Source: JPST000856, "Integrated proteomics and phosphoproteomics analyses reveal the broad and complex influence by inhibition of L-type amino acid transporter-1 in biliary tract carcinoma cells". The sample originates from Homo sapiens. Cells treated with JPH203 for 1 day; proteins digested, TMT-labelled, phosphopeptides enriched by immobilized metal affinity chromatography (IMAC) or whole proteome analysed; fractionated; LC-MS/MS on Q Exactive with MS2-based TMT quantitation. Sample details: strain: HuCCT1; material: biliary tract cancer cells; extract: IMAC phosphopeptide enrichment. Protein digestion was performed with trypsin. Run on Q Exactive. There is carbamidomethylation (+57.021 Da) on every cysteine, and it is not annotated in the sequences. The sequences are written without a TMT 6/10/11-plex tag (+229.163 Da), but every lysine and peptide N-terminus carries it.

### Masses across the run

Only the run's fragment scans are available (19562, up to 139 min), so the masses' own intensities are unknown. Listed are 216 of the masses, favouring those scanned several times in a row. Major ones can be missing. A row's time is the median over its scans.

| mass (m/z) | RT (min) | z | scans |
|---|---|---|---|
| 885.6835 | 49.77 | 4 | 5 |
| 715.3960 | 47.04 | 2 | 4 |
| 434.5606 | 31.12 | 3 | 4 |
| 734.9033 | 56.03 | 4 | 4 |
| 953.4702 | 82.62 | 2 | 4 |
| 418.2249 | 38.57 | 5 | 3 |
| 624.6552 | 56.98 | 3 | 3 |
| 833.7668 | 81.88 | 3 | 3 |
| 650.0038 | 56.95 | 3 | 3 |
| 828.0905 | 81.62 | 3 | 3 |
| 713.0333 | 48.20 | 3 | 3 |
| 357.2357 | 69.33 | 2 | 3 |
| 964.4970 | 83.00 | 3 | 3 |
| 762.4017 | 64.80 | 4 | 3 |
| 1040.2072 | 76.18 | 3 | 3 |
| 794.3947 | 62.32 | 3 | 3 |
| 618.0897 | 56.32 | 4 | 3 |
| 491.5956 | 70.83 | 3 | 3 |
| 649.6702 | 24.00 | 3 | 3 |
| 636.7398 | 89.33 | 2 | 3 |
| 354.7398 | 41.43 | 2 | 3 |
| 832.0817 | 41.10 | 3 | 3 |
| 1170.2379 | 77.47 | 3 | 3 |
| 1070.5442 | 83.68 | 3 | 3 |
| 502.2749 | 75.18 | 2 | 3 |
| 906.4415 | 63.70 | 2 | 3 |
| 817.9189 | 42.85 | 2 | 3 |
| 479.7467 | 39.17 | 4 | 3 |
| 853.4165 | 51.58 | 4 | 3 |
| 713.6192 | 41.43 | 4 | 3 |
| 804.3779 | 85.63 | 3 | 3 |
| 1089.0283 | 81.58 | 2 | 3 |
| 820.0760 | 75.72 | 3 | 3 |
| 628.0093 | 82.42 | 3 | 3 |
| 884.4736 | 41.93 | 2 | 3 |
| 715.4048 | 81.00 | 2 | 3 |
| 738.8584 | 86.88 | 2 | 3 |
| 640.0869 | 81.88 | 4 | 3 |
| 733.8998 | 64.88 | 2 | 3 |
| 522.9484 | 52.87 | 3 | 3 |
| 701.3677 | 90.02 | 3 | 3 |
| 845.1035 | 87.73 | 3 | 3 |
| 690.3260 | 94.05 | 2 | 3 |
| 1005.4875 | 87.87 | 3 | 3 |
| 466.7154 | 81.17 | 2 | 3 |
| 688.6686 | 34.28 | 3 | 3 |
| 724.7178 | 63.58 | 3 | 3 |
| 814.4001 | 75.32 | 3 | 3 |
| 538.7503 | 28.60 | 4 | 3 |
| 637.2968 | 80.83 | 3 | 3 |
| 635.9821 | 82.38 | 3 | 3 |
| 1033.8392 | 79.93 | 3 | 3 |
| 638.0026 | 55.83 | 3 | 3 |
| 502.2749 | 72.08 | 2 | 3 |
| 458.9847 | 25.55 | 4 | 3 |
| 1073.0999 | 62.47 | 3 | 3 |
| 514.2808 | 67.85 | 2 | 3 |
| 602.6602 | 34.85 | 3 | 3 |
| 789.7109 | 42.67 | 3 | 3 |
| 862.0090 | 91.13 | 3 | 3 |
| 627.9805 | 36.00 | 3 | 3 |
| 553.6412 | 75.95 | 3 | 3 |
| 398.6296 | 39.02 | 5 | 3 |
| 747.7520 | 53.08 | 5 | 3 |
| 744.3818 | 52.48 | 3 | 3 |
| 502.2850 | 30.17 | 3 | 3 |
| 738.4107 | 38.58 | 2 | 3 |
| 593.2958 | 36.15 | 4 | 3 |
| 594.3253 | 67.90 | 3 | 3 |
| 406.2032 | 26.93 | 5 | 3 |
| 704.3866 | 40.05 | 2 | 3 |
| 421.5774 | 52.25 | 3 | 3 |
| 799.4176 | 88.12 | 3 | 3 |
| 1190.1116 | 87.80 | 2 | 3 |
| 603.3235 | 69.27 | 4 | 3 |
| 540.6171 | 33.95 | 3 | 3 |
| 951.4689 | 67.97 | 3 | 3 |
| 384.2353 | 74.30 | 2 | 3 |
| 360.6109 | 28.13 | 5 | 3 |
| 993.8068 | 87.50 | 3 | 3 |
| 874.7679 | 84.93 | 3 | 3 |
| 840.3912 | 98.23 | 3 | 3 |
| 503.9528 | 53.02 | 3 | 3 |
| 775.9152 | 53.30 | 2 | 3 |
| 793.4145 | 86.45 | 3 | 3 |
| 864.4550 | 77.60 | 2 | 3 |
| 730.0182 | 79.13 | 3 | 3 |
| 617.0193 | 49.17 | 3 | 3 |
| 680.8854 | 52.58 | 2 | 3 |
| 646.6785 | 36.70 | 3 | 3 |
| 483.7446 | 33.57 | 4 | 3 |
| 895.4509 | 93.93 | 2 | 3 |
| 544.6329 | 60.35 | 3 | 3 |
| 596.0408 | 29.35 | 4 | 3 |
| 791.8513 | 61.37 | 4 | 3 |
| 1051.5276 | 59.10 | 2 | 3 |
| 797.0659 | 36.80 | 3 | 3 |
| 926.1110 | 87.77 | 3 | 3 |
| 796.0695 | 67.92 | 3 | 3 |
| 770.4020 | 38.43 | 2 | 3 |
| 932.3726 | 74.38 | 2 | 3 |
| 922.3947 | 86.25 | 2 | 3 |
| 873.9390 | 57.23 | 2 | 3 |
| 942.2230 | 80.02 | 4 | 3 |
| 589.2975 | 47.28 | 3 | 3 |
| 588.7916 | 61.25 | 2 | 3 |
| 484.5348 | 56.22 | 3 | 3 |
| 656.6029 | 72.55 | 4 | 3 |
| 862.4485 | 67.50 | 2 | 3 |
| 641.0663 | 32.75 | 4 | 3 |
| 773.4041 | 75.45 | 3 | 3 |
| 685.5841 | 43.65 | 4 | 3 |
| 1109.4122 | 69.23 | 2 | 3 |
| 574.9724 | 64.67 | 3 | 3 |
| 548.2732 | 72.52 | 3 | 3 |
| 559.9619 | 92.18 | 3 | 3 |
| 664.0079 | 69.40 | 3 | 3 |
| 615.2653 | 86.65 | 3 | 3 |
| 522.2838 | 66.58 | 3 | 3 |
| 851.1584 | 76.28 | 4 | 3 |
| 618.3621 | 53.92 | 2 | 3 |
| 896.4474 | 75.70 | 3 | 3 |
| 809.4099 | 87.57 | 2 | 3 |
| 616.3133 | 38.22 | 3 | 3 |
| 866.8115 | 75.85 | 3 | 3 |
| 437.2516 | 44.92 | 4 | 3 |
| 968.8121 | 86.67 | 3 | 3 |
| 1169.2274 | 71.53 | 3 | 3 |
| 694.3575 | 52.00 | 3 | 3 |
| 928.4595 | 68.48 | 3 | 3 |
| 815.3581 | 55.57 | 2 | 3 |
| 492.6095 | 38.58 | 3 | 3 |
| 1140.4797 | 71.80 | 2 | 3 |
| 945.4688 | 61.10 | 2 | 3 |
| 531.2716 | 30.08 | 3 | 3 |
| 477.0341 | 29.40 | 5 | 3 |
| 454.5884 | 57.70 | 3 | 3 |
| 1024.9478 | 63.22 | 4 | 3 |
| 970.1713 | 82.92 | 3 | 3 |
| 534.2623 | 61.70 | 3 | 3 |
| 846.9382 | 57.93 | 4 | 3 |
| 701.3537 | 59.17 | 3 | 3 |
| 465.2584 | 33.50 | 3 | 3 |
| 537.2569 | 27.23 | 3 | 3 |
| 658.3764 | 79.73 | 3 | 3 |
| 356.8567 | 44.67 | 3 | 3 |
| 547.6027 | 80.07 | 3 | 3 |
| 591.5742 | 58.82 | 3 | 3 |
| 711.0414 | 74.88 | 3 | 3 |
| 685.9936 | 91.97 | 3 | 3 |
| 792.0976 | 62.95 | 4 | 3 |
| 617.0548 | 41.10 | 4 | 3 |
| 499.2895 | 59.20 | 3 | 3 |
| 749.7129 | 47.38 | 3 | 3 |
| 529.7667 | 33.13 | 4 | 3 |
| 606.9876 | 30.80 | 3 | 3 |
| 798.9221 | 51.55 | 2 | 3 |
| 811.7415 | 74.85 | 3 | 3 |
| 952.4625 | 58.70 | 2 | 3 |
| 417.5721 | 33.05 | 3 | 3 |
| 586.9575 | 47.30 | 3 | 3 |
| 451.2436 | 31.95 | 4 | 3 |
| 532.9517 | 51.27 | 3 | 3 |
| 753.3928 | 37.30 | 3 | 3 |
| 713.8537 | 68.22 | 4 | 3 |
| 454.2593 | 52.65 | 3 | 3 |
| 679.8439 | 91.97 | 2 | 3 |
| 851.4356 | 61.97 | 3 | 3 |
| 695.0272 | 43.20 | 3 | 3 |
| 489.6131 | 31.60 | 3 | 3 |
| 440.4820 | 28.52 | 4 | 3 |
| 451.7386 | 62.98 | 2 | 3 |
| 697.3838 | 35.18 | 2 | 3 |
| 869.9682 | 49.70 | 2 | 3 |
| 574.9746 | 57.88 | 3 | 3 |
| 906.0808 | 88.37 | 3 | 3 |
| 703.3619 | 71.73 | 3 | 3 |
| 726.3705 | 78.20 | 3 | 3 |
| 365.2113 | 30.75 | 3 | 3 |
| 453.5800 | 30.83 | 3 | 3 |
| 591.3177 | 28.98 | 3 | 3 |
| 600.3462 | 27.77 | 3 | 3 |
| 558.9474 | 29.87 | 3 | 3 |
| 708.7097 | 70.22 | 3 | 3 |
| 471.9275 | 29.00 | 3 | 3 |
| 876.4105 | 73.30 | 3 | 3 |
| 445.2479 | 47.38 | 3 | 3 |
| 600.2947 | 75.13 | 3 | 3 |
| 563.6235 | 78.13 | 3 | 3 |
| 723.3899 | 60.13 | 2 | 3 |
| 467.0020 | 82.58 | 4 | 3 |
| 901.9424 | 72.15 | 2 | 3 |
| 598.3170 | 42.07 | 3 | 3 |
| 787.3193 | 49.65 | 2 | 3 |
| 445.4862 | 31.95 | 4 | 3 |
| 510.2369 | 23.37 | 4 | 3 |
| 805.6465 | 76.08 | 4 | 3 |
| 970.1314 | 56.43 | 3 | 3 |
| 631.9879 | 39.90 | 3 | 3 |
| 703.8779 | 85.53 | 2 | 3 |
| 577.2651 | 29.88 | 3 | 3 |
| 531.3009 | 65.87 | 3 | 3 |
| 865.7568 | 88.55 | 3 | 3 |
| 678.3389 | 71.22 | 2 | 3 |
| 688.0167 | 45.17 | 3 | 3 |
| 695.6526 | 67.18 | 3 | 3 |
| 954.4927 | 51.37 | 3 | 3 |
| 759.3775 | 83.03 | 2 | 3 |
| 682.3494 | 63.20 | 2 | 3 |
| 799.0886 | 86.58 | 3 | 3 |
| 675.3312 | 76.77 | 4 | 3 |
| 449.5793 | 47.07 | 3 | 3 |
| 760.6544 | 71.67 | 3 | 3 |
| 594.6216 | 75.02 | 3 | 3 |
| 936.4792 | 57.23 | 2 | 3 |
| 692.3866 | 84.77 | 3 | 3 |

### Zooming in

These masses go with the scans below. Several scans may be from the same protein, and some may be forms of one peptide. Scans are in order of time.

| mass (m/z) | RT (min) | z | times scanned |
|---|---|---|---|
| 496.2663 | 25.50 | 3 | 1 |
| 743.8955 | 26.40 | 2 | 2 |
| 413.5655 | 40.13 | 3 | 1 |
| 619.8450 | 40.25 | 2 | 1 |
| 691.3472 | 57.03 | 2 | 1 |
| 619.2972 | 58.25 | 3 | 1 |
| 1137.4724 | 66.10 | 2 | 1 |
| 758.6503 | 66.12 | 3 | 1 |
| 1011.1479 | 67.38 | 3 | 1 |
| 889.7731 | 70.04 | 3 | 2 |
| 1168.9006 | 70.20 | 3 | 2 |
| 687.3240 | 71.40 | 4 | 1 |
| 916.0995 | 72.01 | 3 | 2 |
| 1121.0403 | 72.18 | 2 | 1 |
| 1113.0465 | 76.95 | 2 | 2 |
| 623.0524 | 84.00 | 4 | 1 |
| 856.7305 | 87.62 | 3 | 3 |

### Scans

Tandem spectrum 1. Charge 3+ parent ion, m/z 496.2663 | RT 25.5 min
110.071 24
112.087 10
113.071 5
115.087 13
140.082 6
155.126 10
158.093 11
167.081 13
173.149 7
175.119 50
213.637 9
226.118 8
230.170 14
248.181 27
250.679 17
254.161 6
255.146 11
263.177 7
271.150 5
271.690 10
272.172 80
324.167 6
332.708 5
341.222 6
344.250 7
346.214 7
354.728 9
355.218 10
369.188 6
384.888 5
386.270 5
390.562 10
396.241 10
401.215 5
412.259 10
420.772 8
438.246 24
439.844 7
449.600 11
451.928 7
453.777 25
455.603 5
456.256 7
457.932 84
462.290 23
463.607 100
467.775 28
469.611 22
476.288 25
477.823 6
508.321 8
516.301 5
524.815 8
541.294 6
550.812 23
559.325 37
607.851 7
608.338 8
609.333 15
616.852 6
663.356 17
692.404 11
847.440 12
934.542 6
What each peak is:
  175.119 y_1 +R
  272.172 y_2 +P
  386.270 b_1 +R
  271.690 b_2(2+) +R
  412.259 b_5(2+) +PSP
  476.288 b_6(2+) +Q
  524.815 b_7(2+) +P
  158.093 y_1-NH3
  254.161 y_2-H2O
  255.146 y_2-NH3
  438.246 y_4-H3PO4
  663.356 y_6-H3PO4
  847.440 y_8-H3PO4
  263.177 b_2-NH3(2+)
  354.728 b_4-H2O(2+)
  355.218 b_4-NH3(2+)
  934.542 b_6-NH3
  467.775 b_6-NH3(2+)
  516.301 b_7-NH3(2+)
  559.325 b_8-H3PO4(2+)
  607.851 b_9-H3PO4(2+)
  463.607 parent-H3PO4(3+)
  226.118 internal-PQ
  112.087 imm R-NH3
  230.170 tag ion
Peptide call: RRPSPQPS(ph)PR
Est. probability: 99%
From: Serine/arginine repetitive matrix protein 2 (SRRM2, Q9UQ35)

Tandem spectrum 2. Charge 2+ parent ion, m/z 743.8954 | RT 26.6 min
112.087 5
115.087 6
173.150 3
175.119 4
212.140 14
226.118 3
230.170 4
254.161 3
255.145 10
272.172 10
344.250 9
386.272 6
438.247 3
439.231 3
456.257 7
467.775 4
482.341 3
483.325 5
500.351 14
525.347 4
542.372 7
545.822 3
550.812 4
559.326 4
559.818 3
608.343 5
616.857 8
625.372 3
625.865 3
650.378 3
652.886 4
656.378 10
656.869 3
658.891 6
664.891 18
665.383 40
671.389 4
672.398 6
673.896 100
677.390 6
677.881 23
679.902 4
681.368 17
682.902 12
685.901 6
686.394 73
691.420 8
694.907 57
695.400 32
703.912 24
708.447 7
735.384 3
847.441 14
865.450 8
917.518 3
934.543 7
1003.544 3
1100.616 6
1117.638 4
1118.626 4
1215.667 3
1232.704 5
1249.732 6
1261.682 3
Same neutral mass as scan 1, at another charge. A modification may sit on another residue here, which would move the fragments between the two sites. The peaks in common include scan 1's b_1, y_1 and y_2.
What each peak is:
  175.119 y_1 +R
  272.172 y_2 +P
  456.257 y_4 +PS
  681.368 y_6 +PQ
  386.272 b_1 +R
  542.372 b_2 +R
  254.161 y_2-H2O
  255.145 y_2-NH3
  438.247 y_4-H2O
  439.231 y_4-NH3
  847.441 y_8-H3PO4
  1003.544 y_9-H3PO4
  525.347 b_2-NH3
  708.447 b_4-H3PO4
  1117.638 b_8-H3PO4
  559.326 b_8-H3PO4(2+)
  694.907 parent-H3PO4(2+)
  735.384 parent-NH3(2+)
  112.087 imm R-NH3
  230.170 tag ion
Peptide call: RRPS(ph)PQPSPR
Est. probability: 99%
From: Serine/arginine repetitive matrix protein 2 (SRRM2, Q9UQ35)

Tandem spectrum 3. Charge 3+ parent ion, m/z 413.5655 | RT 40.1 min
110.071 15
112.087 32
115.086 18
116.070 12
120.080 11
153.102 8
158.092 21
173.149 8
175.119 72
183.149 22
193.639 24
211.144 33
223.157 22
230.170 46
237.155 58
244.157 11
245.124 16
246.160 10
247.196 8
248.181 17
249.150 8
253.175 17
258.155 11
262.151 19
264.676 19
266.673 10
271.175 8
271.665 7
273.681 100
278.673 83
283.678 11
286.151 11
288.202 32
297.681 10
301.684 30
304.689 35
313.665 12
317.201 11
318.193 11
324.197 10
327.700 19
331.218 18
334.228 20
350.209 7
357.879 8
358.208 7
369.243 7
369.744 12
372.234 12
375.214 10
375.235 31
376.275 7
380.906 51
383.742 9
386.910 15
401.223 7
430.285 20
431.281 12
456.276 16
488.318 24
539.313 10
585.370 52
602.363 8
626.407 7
What each peak is:
  175.119 y_1 +R
  262.151 y_2 +S
  375.235 y_3 +I
  488.318 y_4 +L
  585.370 y_5 +P
  317.201 b_1 +S
  237.155 b_2(2+) +R
  158.092 y_1-NH3
  245.124 y_2-NH3
  358.208 y_3-NH3
  456.276 b_2-NH3
  278.673 b_3-H3PO4(2+)
  383.742 b_5-H3PO4(2+)
  380.906 parent-H3PO4(3+)
  112.087 imm R-NH3
  230.170 tag ion
Peptide call: SRT(ph)PLISR
Est. probability: 99%
From: Serine/arginine repetitive matrix protein 2 (SRRM2, Q9UQ35)

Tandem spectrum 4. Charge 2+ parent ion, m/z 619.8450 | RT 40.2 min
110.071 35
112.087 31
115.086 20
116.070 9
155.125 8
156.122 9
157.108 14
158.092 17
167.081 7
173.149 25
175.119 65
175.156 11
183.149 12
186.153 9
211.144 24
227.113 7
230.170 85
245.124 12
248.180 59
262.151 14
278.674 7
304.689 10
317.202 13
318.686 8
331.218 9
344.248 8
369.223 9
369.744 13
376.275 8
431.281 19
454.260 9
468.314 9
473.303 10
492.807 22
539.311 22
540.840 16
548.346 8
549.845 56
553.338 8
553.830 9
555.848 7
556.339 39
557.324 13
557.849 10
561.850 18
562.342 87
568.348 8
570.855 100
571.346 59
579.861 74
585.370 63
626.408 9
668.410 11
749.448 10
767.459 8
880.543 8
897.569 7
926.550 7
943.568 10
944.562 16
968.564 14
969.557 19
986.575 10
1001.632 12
The same neutral mass as scan 3, in a different charge state and at about the same time. Recurring here: that scan's b_1, y_1, y_2 and y_5.
What each peak is:
  175.119 y_1 +R
  262.151 y_2 +S
  585.370 y_5 +PLI
  317.202 b_1 +S
  473.303 b_2 +R
  157.108 y_1-H2O
  158.092 y_1-NH3
  245.124 y_2-NH3
  568.348 y_5-NH3
  668.410 y_6-H3PO4
  556.339 b_3-H3PO4
  570.855 parent-H3PO4(2+)
  112.087 imm R-NH3
  230.170 tag ion
Peptide call: SRT(ph)PLISR
Est. probability: 98%
From: Serine/arginine repetitive matrix protein 2 (SRRM2, Q9UQ35)

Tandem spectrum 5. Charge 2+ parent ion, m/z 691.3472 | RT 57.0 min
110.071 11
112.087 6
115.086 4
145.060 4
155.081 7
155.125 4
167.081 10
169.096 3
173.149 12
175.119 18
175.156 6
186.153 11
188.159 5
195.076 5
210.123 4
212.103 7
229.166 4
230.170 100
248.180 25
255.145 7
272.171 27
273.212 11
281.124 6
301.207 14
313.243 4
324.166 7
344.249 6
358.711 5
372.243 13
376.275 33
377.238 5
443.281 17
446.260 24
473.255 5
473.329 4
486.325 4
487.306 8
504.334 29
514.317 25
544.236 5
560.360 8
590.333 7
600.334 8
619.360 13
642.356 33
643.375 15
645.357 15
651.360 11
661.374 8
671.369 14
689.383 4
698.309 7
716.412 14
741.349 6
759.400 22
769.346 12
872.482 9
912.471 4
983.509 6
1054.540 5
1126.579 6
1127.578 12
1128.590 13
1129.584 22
What each peak is:
  175.119 y_1 +R
  272.171 y_2 +P
  301.207 b_1 +A
  372.243 b_2 +A
  443.281 b_3 +A
  514.317 b_4 +A
  645.357 b_5 +M
  759.400 b_6 +N
  872.482 b_7 +L
  255.145 y_2-NH3
  912.471 y_9-H3PO4
  983.509 y_10-H3PO4
  273.212 a_1
  344.249 a_2
  486.325 a_4
  642.356 parent-H3PO4(2+)
  112.087 imm R-NH3
  230.170 tag ion
Peptide call: AAAAMNLAS(ph)PR
Est. probability: 99%
From: Serine/arginine repetitive matrix protein 2 (SRRM2, Q9UQ35)

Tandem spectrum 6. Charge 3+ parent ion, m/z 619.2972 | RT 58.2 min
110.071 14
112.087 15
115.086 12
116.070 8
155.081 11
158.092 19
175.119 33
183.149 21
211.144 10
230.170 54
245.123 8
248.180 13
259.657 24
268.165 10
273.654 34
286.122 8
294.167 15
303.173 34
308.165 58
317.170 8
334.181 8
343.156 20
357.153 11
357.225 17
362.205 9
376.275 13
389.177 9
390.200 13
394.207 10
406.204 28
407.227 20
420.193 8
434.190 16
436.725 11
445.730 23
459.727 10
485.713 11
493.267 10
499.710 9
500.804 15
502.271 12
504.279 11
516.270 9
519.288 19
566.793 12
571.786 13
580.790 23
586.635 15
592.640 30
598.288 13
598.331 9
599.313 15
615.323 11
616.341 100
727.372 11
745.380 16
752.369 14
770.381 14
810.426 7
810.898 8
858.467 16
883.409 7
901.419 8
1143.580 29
What each peak is:
  175.119 y_1 +R
  406.204 y_4 +GSS
  519.288 y_5 +L
  616.341 y_6 +P
  745.380 y_7 +E
  858.467 y_8 +L
  1143.580 y_11 +PGM
  390.200 b_1 +C
  273.654 b_2(2+) +R
  357.153 b_3(2+) +S(ph)
  434.190 b_5(2+) +PG
  499.710 b_6(2+) +M
  158.092 y_1-NH3
  245.123 y_2-NH3
  389.177 y_4-NH3
  598.331 y_6-H2O
  599.313 y_6-NH3
  727.372 y_7-H2O
  615.323 b_3-H3PO4
  308.165 b_3-H3PO4(2+)
  571.786 b_8-H3PO4(2+)
  362.205 a_1
  586.635 parent-H3PO4(3+)
  155.081 internal-PG
  183.149 internal-PL-CO
  211.144 internal-PL
  268.165 internal-PLG
  286.122 internal-PGM
  112.087 imm R-NH3
  230.170 tag ion
Peptide call: CRS(ph)PGMLEPLGSSR
Est. probability: 99%
From: Serine/arginine repetitive matrix protein 2 (SRRM2, Q9UQ35)

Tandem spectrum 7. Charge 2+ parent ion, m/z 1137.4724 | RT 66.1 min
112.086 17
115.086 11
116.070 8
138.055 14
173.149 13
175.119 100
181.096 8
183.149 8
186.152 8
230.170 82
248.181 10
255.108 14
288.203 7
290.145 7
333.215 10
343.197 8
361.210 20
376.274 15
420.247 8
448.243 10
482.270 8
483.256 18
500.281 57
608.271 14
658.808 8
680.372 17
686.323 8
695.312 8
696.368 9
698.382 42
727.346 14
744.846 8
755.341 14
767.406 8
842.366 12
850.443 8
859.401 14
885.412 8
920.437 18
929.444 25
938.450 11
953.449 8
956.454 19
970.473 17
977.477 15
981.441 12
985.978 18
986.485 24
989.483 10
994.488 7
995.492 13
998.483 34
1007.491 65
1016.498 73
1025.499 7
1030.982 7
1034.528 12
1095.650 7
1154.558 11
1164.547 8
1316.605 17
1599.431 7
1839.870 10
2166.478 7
What each peak is:
  175.119 y_1 +R
  290.145 y_2 +D
  500.281 y_4 +PL
  698.382 y_6 +PT
  361.210 b_1 +M
  448.243 b_2 +S
  608.271 b_3 +C
  755.341 b_4 +F
  842.366 b_5 +S
  482.270 y_4-H2O
  483.256 y_4-NH3
  680.372 y_6-H2O
  767.406 y_7-H3PO4
  981.441 b_6-NH3
  1164.547 b_8-H3PO4
  333.215 a_1
  420.247 a_2
  727.346 a_4
  112.086 imm R-NH3
  230.170 tag ion
Peptide call: MSCFSRPS(ph)M(ox)S(ph)PTPLDR
Est. probability: 95%
From: Serine/arginine repetitive matrix protein 2 (SRRM2, Q9UQ35)

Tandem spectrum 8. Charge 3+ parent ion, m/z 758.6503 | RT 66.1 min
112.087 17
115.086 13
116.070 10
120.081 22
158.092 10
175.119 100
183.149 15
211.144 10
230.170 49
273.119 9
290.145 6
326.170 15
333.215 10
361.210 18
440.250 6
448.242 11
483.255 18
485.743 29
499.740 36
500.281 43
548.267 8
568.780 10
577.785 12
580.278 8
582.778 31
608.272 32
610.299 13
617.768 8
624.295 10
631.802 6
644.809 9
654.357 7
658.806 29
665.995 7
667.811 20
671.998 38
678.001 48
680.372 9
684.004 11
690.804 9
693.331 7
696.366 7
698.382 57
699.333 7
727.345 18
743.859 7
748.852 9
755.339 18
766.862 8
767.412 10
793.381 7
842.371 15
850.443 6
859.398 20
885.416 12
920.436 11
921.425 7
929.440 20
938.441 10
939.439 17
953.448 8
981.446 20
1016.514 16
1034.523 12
The same neutral mass as scan 7, in a different charge state and at about the same time. The peaks in common include that scan's b_2, b_3, b_4, b_5, y_1, y_2, y_4 and y_6.
What each peak is:
  175.119 y_1 +R
  290.145 y_2 +D
  500.281 y_4 +PL
  698.382 y_6 +PT
  361.210 b_1 +M
  448.242 b_2 +S
  608.272 b_3 +C
  755.339 b_4 +F
  842.371 b_5 +S
  499.740 b_6(2+) +R
  548.267 b_7(2+) +P
  158.092 y_1-NH3
  273.119 y_2-NH3
  483.255 y_4-NH3
  680.372 y_6-H2O
  981.446 b_6-NH3
  582.778 b_8-H3PO4(2+)
  333.215 a_1
  580.278 a_3
  727.345 a_4
  183.149 internal-PL-CO
  211.144 internal-PL
  326.170 internal-PLD
  112.087 imm R-NH3
  120.081 imm F
  230.170 tag ion
Peptide call: MSCFSRPS(ph)M(ox)S(ph)PTPLDR
Est. probability: 98%
From: Serine/arginine repetitive matrix protein 2 (SRRM2, Q9UQ35)

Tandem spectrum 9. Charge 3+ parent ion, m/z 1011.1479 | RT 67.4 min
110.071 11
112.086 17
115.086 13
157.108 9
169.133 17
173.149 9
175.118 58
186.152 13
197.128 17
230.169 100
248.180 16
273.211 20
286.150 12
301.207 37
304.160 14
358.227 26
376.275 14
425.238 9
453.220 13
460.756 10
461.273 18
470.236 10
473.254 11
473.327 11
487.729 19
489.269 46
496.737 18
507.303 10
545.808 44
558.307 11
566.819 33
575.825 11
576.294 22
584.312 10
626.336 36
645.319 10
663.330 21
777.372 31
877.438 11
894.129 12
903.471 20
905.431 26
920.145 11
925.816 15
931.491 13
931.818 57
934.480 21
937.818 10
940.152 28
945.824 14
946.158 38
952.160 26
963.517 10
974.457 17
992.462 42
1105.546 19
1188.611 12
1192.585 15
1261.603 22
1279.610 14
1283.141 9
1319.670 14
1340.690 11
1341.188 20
What each peak is:
  175.118 y_1 +R
  304.160 y_2 +E
  301.207 b_1 +A
  358.227 b_2 +G
  489.269 b_3 +M
  576.294 b_4 +S
  663.330 b_5 +S
  777.372 b_6 +N
  905.431 b_7 +Q
  992.462 b_8 +S
  1105.546 b_9 +I
  1192.585 b_10 +S
  1279.610 b_11 +S
  157.108 y_1-H2O
  286.150 y_2-H2O
  626.336 y_5-H3PO4
  645.319 b_5-H2O
  974.457 b_8-H2O
  1261.603 b_11-H2O
  273.211 a_1
  461.273 a_3
  877.438 a_7
  425.238 internal-PVLD
  112.086 imm R-NH3
  230.169 tag ion
Peptide call: AGMSSNQSISSPVLDAVPRT(ph)PS(ph)RER
Est. probability: 70%
Alternatives: AGMSSNQSISS(ph)PVLDAVPRTPS(ph)RER (20%)
From: Serine/arginine repetitive matrix protein 2 (SRRM2, Q9UQ35)

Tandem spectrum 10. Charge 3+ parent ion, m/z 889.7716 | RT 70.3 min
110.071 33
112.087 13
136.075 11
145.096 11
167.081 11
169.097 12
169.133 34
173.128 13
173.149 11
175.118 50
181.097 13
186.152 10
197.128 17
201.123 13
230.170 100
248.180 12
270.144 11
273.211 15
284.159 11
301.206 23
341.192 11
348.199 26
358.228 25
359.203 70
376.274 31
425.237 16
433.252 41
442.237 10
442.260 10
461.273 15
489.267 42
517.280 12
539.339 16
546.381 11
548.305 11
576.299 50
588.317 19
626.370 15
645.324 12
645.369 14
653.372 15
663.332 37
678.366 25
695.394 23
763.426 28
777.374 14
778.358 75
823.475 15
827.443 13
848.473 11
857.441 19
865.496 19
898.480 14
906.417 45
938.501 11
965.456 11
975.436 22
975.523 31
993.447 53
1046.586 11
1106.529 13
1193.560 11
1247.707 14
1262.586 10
What each peak is:
  175.118 y_1 +R
  359.203 y_3 +PS
  301.206 b_1 +A
  358.228 b_2 +G
  489.267 b_3 +M
  576.299 b_4 +S
  663.332 b_5 +S
  777.374 b_6 +N
  341.192 y_3-H2O
  442.237 y_4-H3PO4
  695.394 y_6-H3PO4
  348.199 y_6-H3PO4(2+)
  865.496 y_8-H3PO4
  433.252 y_8-H3PO4(2+)
  645.369 y_12-H3PO4(2+)
  645.324 b_5-H2O
  975.436 b_8-NH3
  1262.586 b_11-NH3
  273.211 a_1
  461.273 a_3
  548.305 a_4
  284.159 internal-SPV
  425.237 internal-PVLD
  112.087 imm R-NH3
  230.170 tag ion
Peptide call: AGMSSNQSISSPVLDAVPRT(ph)PSR at M+1
Est. probability: 95%
From: Serine/arginine repetitive matrix protein 2 (SRRM2, Q9UQ35)

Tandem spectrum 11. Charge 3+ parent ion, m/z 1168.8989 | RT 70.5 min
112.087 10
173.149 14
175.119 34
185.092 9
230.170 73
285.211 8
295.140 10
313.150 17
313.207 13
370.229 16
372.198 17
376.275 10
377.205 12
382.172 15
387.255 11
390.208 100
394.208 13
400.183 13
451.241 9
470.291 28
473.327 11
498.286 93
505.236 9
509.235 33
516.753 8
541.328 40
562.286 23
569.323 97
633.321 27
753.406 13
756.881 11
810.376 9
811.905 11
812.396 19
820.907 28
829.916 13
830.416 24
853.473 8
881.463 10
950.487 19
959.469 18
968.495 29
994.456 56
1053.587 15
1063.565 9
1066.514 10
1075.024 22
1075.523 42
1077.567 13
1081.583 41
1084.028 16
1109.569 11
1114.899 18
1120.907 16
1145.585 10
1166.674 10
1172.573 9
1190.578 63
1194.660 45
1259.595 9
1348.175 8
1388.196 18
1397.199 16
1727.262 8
What each peak is:
  175.119 y_1 +R
  390.208 y_3 +QS
  505.236 y_4 +D
  810.376 y_7 +AFS
  994.456 y_9 +PS
  1190.578 y_11 +PV
  377.205 b_1 +M(ox)
  562.286 b_3 +GQ
  633.321 b_4 +A
  1145.585 b_9
  372.198 y_3-H2O
  1075.523 y_10-H2O
  1172.573 y_11-H2O
  1259.595 y_12-H3PO4
  756.881 y_14-H3PO4(2+)
  820.907 y_15-H3PO4(2+)
  1075.024 y_20-H3PO4(2+)
  370.229 b_2-CH4SO
  498.286 b_3-CH4SO
  569.323 b_4-CH4SO
  753.406 b_6-CH4SO
  881.463 b_7-CH4SO
  968.495 b_8-CH4SO
  1081.583 b_9-CH4SO
  1194.660 b_10-CH4SO
  295.140 internal-PSQ-H2O
  313.150 internal-PSQ
  394.208 internal-PPAQ
  400.183 internal-PSQS
  509.235 internal-PPAQD
  112.087 imm R-NH3
  230.170 tag ion
Peptide call: M(ox)GQAPSQSLLPPAQDQPRS(ph)PVPSAFSDQSR
Est. probability: 90%
From: Serine/arginine repetitive matrix protein 2 (SRRM2, Q9UQ35)

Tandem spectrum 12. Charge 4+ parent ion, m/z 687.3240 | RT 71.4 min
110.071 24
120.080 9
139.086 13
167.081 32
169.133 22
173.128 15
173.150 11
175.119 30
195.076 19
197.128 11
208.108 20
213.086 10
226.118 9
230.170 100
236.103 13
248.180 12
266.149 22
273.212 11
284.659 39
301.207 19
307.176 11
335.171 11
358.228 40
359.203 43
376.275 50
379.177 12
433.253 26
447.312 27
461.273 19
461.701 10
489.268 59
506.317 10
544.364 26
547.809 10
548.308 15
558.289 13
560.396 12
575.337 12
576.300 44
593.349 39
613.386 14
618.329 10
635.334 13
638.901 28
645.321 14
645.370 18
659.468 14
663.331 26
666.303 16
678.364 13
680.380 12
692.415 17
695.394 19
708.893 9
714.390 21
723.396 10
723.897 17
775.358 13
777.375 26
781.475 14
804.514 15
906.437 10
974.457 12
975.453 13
What each peak is:
  175.119 y_1 +R
  359.203 y_3 +PS
  301.207 b_1 +A
  358.228 b_2 +G
  489.268 b_3 +M
  576.300 b_4 +S
  663.331 b_5 +S
  777.375 b_6 +N
  695.394 y_6-H3PO4
  775.358 y_6-H2O
  433.253 y_8-H3PO4(2+)
  645.370 y_12-H3PO4(2+)
  558.289 b_4-H2O
  645.321 b_5-H2O
  974.457 b_8-H2O
  273.212 a_1
  461.273 a_3
  548.308 a_4
  635.334 a_5
  230.170 tag ion
  975.453 b_8-H2O iso1
Peptide call: AGMSSNQSISS(ph)PVLDAVPRT(ph)PSR
Est. probability: 55%
Alternatives: AGMSSNQS(ph)ISSPVLDAVPRT(ph)PSR (25%); AGMSSNQSIS(ph)SPVLDAVPRT(ph)PSR (20%)
From: Serine/arginine repetitive matrix protein 2 (SRRM2, Q9UQ35)

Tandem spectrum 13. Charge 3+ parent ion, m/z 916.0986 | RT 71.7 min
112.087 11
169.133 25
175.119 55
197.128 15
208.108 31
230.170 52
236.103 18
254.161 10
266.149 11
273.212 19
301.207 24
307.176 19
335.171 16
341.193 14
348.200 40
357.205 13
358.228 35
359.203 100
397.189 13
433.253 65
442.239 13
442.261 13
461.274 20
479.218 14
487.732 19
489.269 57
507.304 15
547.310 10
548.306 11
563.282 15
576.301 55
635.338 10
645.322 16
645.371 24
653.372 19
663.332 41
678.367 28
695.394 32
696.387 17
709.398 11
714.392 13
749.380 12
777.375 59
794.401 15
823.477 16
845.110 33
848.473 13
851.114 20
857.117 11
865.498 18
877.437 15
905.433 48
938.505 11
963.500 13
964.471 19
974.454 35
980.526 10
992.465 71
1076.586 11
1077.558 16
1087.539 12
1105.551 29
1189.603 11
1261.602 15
What each peak is:
  175.119 y_1 +R
  359.203 y_3 +PS
  397.189 y_6(2+) +PRT(ph)
  301.207 b_1 +A
  358.228 b_2 +G
  489.269 b_3 +M
  576.301 b_4 +S
  663.332 b_5 +S
  777.375 b_6 +N
  905.433 b_7 +Q
  992.465 b_8 +S
  1105.551 b_9 +I
  341.193 y_3-H2O
  442.239 y_4-H3PO4
  695.394 y_6-H3PO4
  348.200 y_6-H3PO4(2+)
  865.498 y_8-H3PO4
  433.253 y_8-H3PO4(2+)
  980.526 y_9-H3PO4
  547.310 y_10-H3PO4(2+)
  645.371 y_12-H3PO4(2+)
  645.322 b_5-H2O
  974.454 b_8-H2O
  1087.539 b_9-H2O
  1261.602 b_11-H3PO4
  273.212 a_1
  461.274 a_3
  548.306 a_4
  635.338 a_5
  749.380 a_6
  877.437 a_7
  964.471 a_8
  1077.558 a_9
  169.133 internal-PV-CO
  197.128 internal-PV
  254.161 internal-PR
  112.087 imm R-NH3
  230.170 tag ion
Peptide call: AGMSSNQSISS(ph)PVLDAVPRT(ph)PSR
Est. probability: 85%
Alternatives: AGMSSNQSIS(ph)SPVLDAVPRT(ph)PSR (10%)
From: Serine/arginine repetitive matrix protein 2 (SRRM2, Q9UQ35)

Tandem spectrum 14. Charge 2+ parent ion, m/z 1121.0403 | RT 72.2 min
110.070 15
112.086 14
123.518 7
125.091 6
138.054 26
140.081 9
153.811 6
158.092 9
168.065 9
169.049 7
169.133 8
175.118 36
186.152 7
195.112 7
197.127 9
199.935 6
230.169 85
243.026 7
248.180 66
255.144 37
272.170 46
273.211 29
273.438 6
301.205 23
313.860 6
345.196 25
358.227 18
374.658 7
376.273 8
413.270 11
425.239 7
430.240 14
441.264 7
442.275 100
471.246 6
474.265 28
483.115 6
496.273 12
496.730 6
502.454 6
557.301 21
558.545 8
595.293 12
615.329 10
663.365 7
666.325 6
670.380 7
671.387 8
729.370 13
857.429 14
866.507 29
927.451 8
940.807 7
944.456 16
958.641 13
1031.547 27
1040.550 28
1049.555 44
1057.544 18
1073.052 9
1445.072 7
Against scan 13, this peptide measures about 505.21 Da lighter. Shared peaks include scan 13's b_1, b_2 and y_1.
What each peak is:
  175.118 y_1 +R
  272.170 y_2 +P
  442.275 y_4 +AV
  557.301 y_5 +D
  670.380 y_6 +L
  866.507 y_8 +PV
  301.205 b_1 +A
  358.227 b_2 +G
  158.092 y_1-NH3
  255.144 y_2-NH3
  441.264 b_3-CH4SO
  273.211 a_1
  425.239 internal-PVLD
  496.273 internal-PVLDA
  112.086 imm R-NH3
  230.169 tag ion
Peptide call: AGM(ox)S(ph)SNQSISSPVLDAVPR
Est. probability: 50%
Alternatives: AGM(ox)SS(ph)NQSISSPVLDAVPR (35%)
From: Serine/arginine repetitive matrix protein 2 (SRRM2, Q9UQ35)

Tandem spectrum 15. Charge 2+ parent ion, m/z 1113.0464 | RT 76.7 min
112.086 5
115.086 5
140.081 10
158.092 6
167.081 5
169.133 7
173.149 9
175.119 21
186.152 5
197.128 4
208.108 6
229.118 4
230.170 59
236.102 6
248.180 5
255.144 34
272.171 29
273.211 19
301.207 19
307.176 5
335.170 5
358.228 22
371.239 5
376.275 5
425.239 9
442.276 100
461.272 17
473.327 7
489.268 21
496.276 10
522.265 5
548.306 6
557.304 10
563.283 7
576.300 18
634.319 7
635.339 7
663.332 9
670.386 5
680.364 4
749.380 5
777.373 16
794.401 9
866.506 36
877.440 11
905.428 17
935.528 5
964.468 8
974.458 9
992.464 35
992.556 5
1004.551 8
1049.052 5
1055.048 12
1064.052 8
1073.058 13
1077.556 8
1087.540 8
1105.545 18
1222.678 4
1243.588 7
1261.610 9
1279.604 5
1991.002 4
Compared with scan 13, the neutral mass is about 521.20 Da lighter. Recurring here: that scan's b_3, b_4, b_5, b_6, b_7, b_8, b_9 and y_1.
What each peak is:
  175.119 y_1 +R
  272.171 y_2 +P
  371.239 y_3 +V
  442.276 y_4 +A
  557.304 y_5 +D
  670.386 y_6 +L
  866.506 y_8 +PV
  301.207 b_1 +A
  358.228 b_2 +G
  489.268 b_3 +M
  576.300 b_4 +S
  663.332 b_5 +S
  777.373 b_6 +N
  905.428 b_7 +Q
  992.464 b_8 +S
  1105.545 b_9 +I
  158.092 y_1-NH3
  255.144 y_2-NH3
  935.528 y_9-H3PO4
  1222.678 y_12-H3PO4
  974.458 b_8-H2O
  1087.540 b_9-H2O
  1261.610 b_11-H3PO4
  273.211 a_1
  461.272 a_3
  548.306 a_4
  635.339 a_5
  749.380 a_6
  877.440 a_7
  964.468 a_8
  1077.556 a_9
  1064.052 parent-H3PO4(2+)
  169.133 internal-PV-CO
  197.128 internal-PV
  229.118 internal-LD
  425.239 internal-PVLD
  496.276 internal-PVLDA
  112.086 imm R-NH3
  230.170 tag ion
Peptide call: AGMSSNQSISS(ph)PVLDAVPR
Est. probability: 98%
From: Serine/arginine repetitive matrix protein 2 (SRRM2, Q9UQ35)

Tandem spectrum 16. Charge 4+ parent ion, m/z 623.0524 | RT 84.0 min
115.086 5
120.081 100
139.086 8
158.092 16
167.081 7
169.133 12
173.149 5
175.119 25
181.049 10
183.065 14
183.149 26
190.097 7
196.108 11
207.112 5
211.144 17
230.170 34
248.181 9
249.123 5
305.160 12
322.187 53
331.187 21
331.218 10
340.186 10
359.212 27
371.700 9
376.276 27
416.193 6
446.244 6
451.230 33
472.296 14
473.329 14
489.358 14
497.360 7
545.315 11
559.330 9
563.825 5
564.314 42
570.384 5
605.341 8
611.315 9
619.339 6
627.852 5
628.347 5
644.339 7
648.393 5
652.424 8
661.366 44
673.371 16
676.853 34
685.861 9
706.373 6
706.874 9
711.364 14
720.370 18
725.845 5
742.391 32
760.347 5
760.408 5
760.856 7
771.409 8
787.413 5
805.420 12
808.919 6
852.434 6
What each peak is:
  175.119 y_1 +R
  322.187 y_2 +F
  451.230 y_3 +E
  564.314 y_4 +L
  661.366 y_5 +P
  331.187 y_5(2+)
  805.420 y_7 +GS
  359.212 b_1 +E
  472.296 b_2 +L
  559.330 b_3 +S
  673.371 b_4 +N
  760.408 b_5 +S
  563.825 b_8(2+) +PLR
  628.347 b_9(2+) +E
  685.861 b_10(2+) +N(deam)
  158.092 y_1-NH3
  305.160 y_2-NH3
  644.339 y_5-NH3
  787.413 y_7-H2O
  742.391 b_5-H2O
  619.339 b_9-H2O(2+)
  676.853 b_10-H2O(2+)
  720.370 b_11-H3PO4(2+)
  331.218 a_1
  183.149 internal-PL-CO
  211.144 internal-PL
  340.186 internal-PLE
  611.315 internal-PLREN(deam)
  120.081 imm F
  230.170 tag ion
Peptide call: ELSNSPLREN(deam)S(ph)FGSPLEFR
Est. probability: 80%
From: Serine/arginine repetitive matrix protein 2 (SRRM2, Q9UQ35), if the peptide is right

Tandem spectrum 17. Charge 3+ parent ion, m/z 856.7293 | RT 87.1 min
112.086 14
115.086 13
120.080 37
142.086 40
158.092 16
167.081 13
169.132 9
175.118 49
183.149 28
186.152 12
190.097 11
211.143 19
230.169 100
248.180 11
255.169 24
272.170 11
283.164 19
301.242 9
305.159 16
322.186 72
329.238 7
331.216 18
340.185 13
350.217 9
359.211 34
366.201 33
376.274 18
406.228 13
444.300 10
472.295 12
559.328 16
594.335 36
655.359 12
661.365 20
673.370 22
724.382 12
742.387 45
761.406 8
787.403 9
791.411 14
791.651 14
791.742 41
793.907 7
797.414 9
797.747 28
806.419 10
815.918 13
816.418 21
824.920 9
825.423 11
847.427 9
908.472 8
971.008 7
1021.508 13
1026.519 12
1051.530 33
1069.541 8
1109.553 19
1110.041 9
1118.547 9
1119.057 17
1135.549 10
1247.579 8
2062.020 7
What each peak is:
  175.118 y_1 +R
  322.186 y_2 +F
  661.365 y_5 +PLE
  359.211 b_1 +E
  472.295 b_2 +L
  559.328 b_3 +S
  673.370 b_4 +N
  158.092 y_1-NH3
  305.159 y_2-NH3
  787.403 y_7-H3PO4
  1021.508 y_9-H3PO4
  1135.549 y_10-H3PO4
  815.918 y_14-H3PO4(2+)
  655.359 b_4-H2O
  742.387 b_5-H3PO4
  331.216 a_1
  444.300 a_2
  340.185 internal-PLE
  112.086 imm R-NH3
  120.080 imm F
  230.169 tag ion
  816.418 y_14-H3PO4(2+) iso1
Peptide call: ELSNS(ph)PLRENSFGS(ph)PLEFR
Est. probability: 95%
Alternatives: ELSNS(ph)PLRENS(ph)FGSPLEFR (5%)
From: Serine/arginine repetitive matrix protein 2 (SRRM2, Q9UQ35)

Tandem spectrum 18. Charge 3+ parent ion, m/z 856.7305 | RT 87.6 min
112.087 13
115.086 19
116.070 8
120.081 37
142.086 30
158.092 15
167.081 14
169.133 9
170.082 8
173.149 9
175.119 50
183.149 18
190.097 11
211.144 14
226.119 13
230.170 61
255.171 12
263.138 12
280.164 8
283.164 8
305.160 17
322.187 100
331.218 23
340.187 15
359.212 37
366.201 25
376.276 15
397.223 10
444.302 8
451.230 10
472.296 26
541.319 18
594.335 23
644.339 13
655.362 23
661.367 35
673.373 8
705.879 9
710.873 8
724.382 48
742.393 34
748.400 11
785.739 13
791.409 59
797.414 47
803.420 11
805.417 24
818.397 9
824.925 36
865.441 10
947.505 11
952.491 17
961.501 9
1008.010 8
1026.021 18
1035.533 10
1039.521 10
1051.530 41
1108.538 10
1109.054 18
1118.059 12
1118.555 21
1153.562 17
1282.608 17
The same precursor as scan 17. A modification may sit on another residue here, which would move the fragments between the two sites. Recurring here: scan 17's b_1, b_2, y_1, y_2 and y_5.
What each peak is:
  175.119 y_1 +R
  322.187 y_2 +F
  451.230 y_3 +E
  226.119 y_3(2+)
  661.367 y_5 +PL
  748.400 y_6 +S
  805.417 y_7 +G
  952.491 y_8 +F
  1039.521 y_9 +S
  1153.562 y_10 +N
  1282.608 y_11 +E
  824.925 y_14(2+) +PLR
  359.212 b_1 +E
  472.296 b_2 +L
  158.092 y_1-NH3
  305.160 y_2-NH3
  644.339 y_5-NH3
  541.319 b_3-H3PO4
  655.362 b_4-H3PO4
  331.218 a_1
  444.302 a_2
  183.149 internal-PL-CO
  211.144 internal-PL
  340.187 internal-PLE
  112.087 imm R-NH3
  120.081 imm F
  230.170 tag ion
Peptide call: ELS(ph)NS(ph)PLRENSFGSPLEFR
Est. probability: 99%
From: Serine/arginine repetitive matrix protein 2 (SRRM2, Q9UQ35)

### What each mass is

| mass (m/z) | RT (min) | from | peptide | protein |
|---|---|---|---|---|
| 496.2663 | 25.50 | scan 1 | RRPSPQPS(ph)PR | SRRM2 |
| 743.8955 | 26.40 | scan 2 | RRPS(ph)PQPSPR | SRRM2 |
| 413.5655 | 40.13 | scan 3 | SRT(ph)PLISR | SRRM2 |
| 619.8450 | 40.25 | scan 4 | SRT(ph)PLISR | SRRM2 |
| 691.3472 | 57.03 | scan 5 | AAAAMNLAS(ph)PR | SRRM2 |
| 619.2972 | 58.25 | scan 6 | CRS(ph)PGMLEPLGSSR | SRRM2 |
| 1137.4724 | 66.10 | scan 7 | MSCFSRPS(ph)M(ox)S(ph)PTPLDR | SRRM2 |
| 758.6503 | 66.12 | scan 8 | MSCFSRPS(ph)M(ox)S(ph)PTPLDR | SRRM2 |
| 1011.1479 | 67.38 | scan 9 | AGMSSNQSISSPVLDAVPRT(ph)PS(ph)RER (site uncertain) | SRRM2 |
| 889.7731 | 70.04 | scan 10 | AGMSSNQSISSPVLDAVPRT(ph)PSR at M+1 | SRRM2 |
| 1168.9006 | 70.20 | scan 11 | M(ox)GQAPSQSLLPPAQDQPRS(ph)PVPSAFSDQSR | SRRM2 |
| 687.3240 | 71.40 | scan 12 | AGMSSNQSISS(ph)PVLDAVPRT(ph)PSR (site uncertain) | SRRM2 |
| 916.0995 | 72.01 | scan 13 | AGMSSNQSISS(ph)PVLDAVPRT(ph)PSR (site uncertain) | SRRM2 |
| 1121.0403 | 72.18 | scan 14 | AGM(ox)S(ph)SNQSISSPVLDAVPR (site uncertain) | SRRM2 |
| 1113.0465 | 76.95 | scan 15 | AGMSSNQSISS(ph)PVLDAVPR | SRRM2 |
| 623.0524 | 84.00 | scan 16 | ELSNSPLREN(deam)S(ph)FGSPLEFR (uncertain) | SRRM2, if the peptide is right |
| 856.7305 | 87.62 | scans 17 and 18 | ELS(ph)NS(ph)PLRENSFGSPLEFR | SRRM2 |

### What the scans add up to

- Scans 1, 2, 3, 4, 5, 6, 7, 8, 9, 10, 11, 12, 13, 14, 15, 17 and 18: 10 peptides of Serine/arginine repetitive matrix protein 2 (SRRM2, Q9UQ35). These scans cover residues 1316-1334, 1394-1418, 1878-1885, 2114-2143, 2264-2274, 2431-2460 and 2699-2708 of its 2752 residues. Scan 16 may belong here too.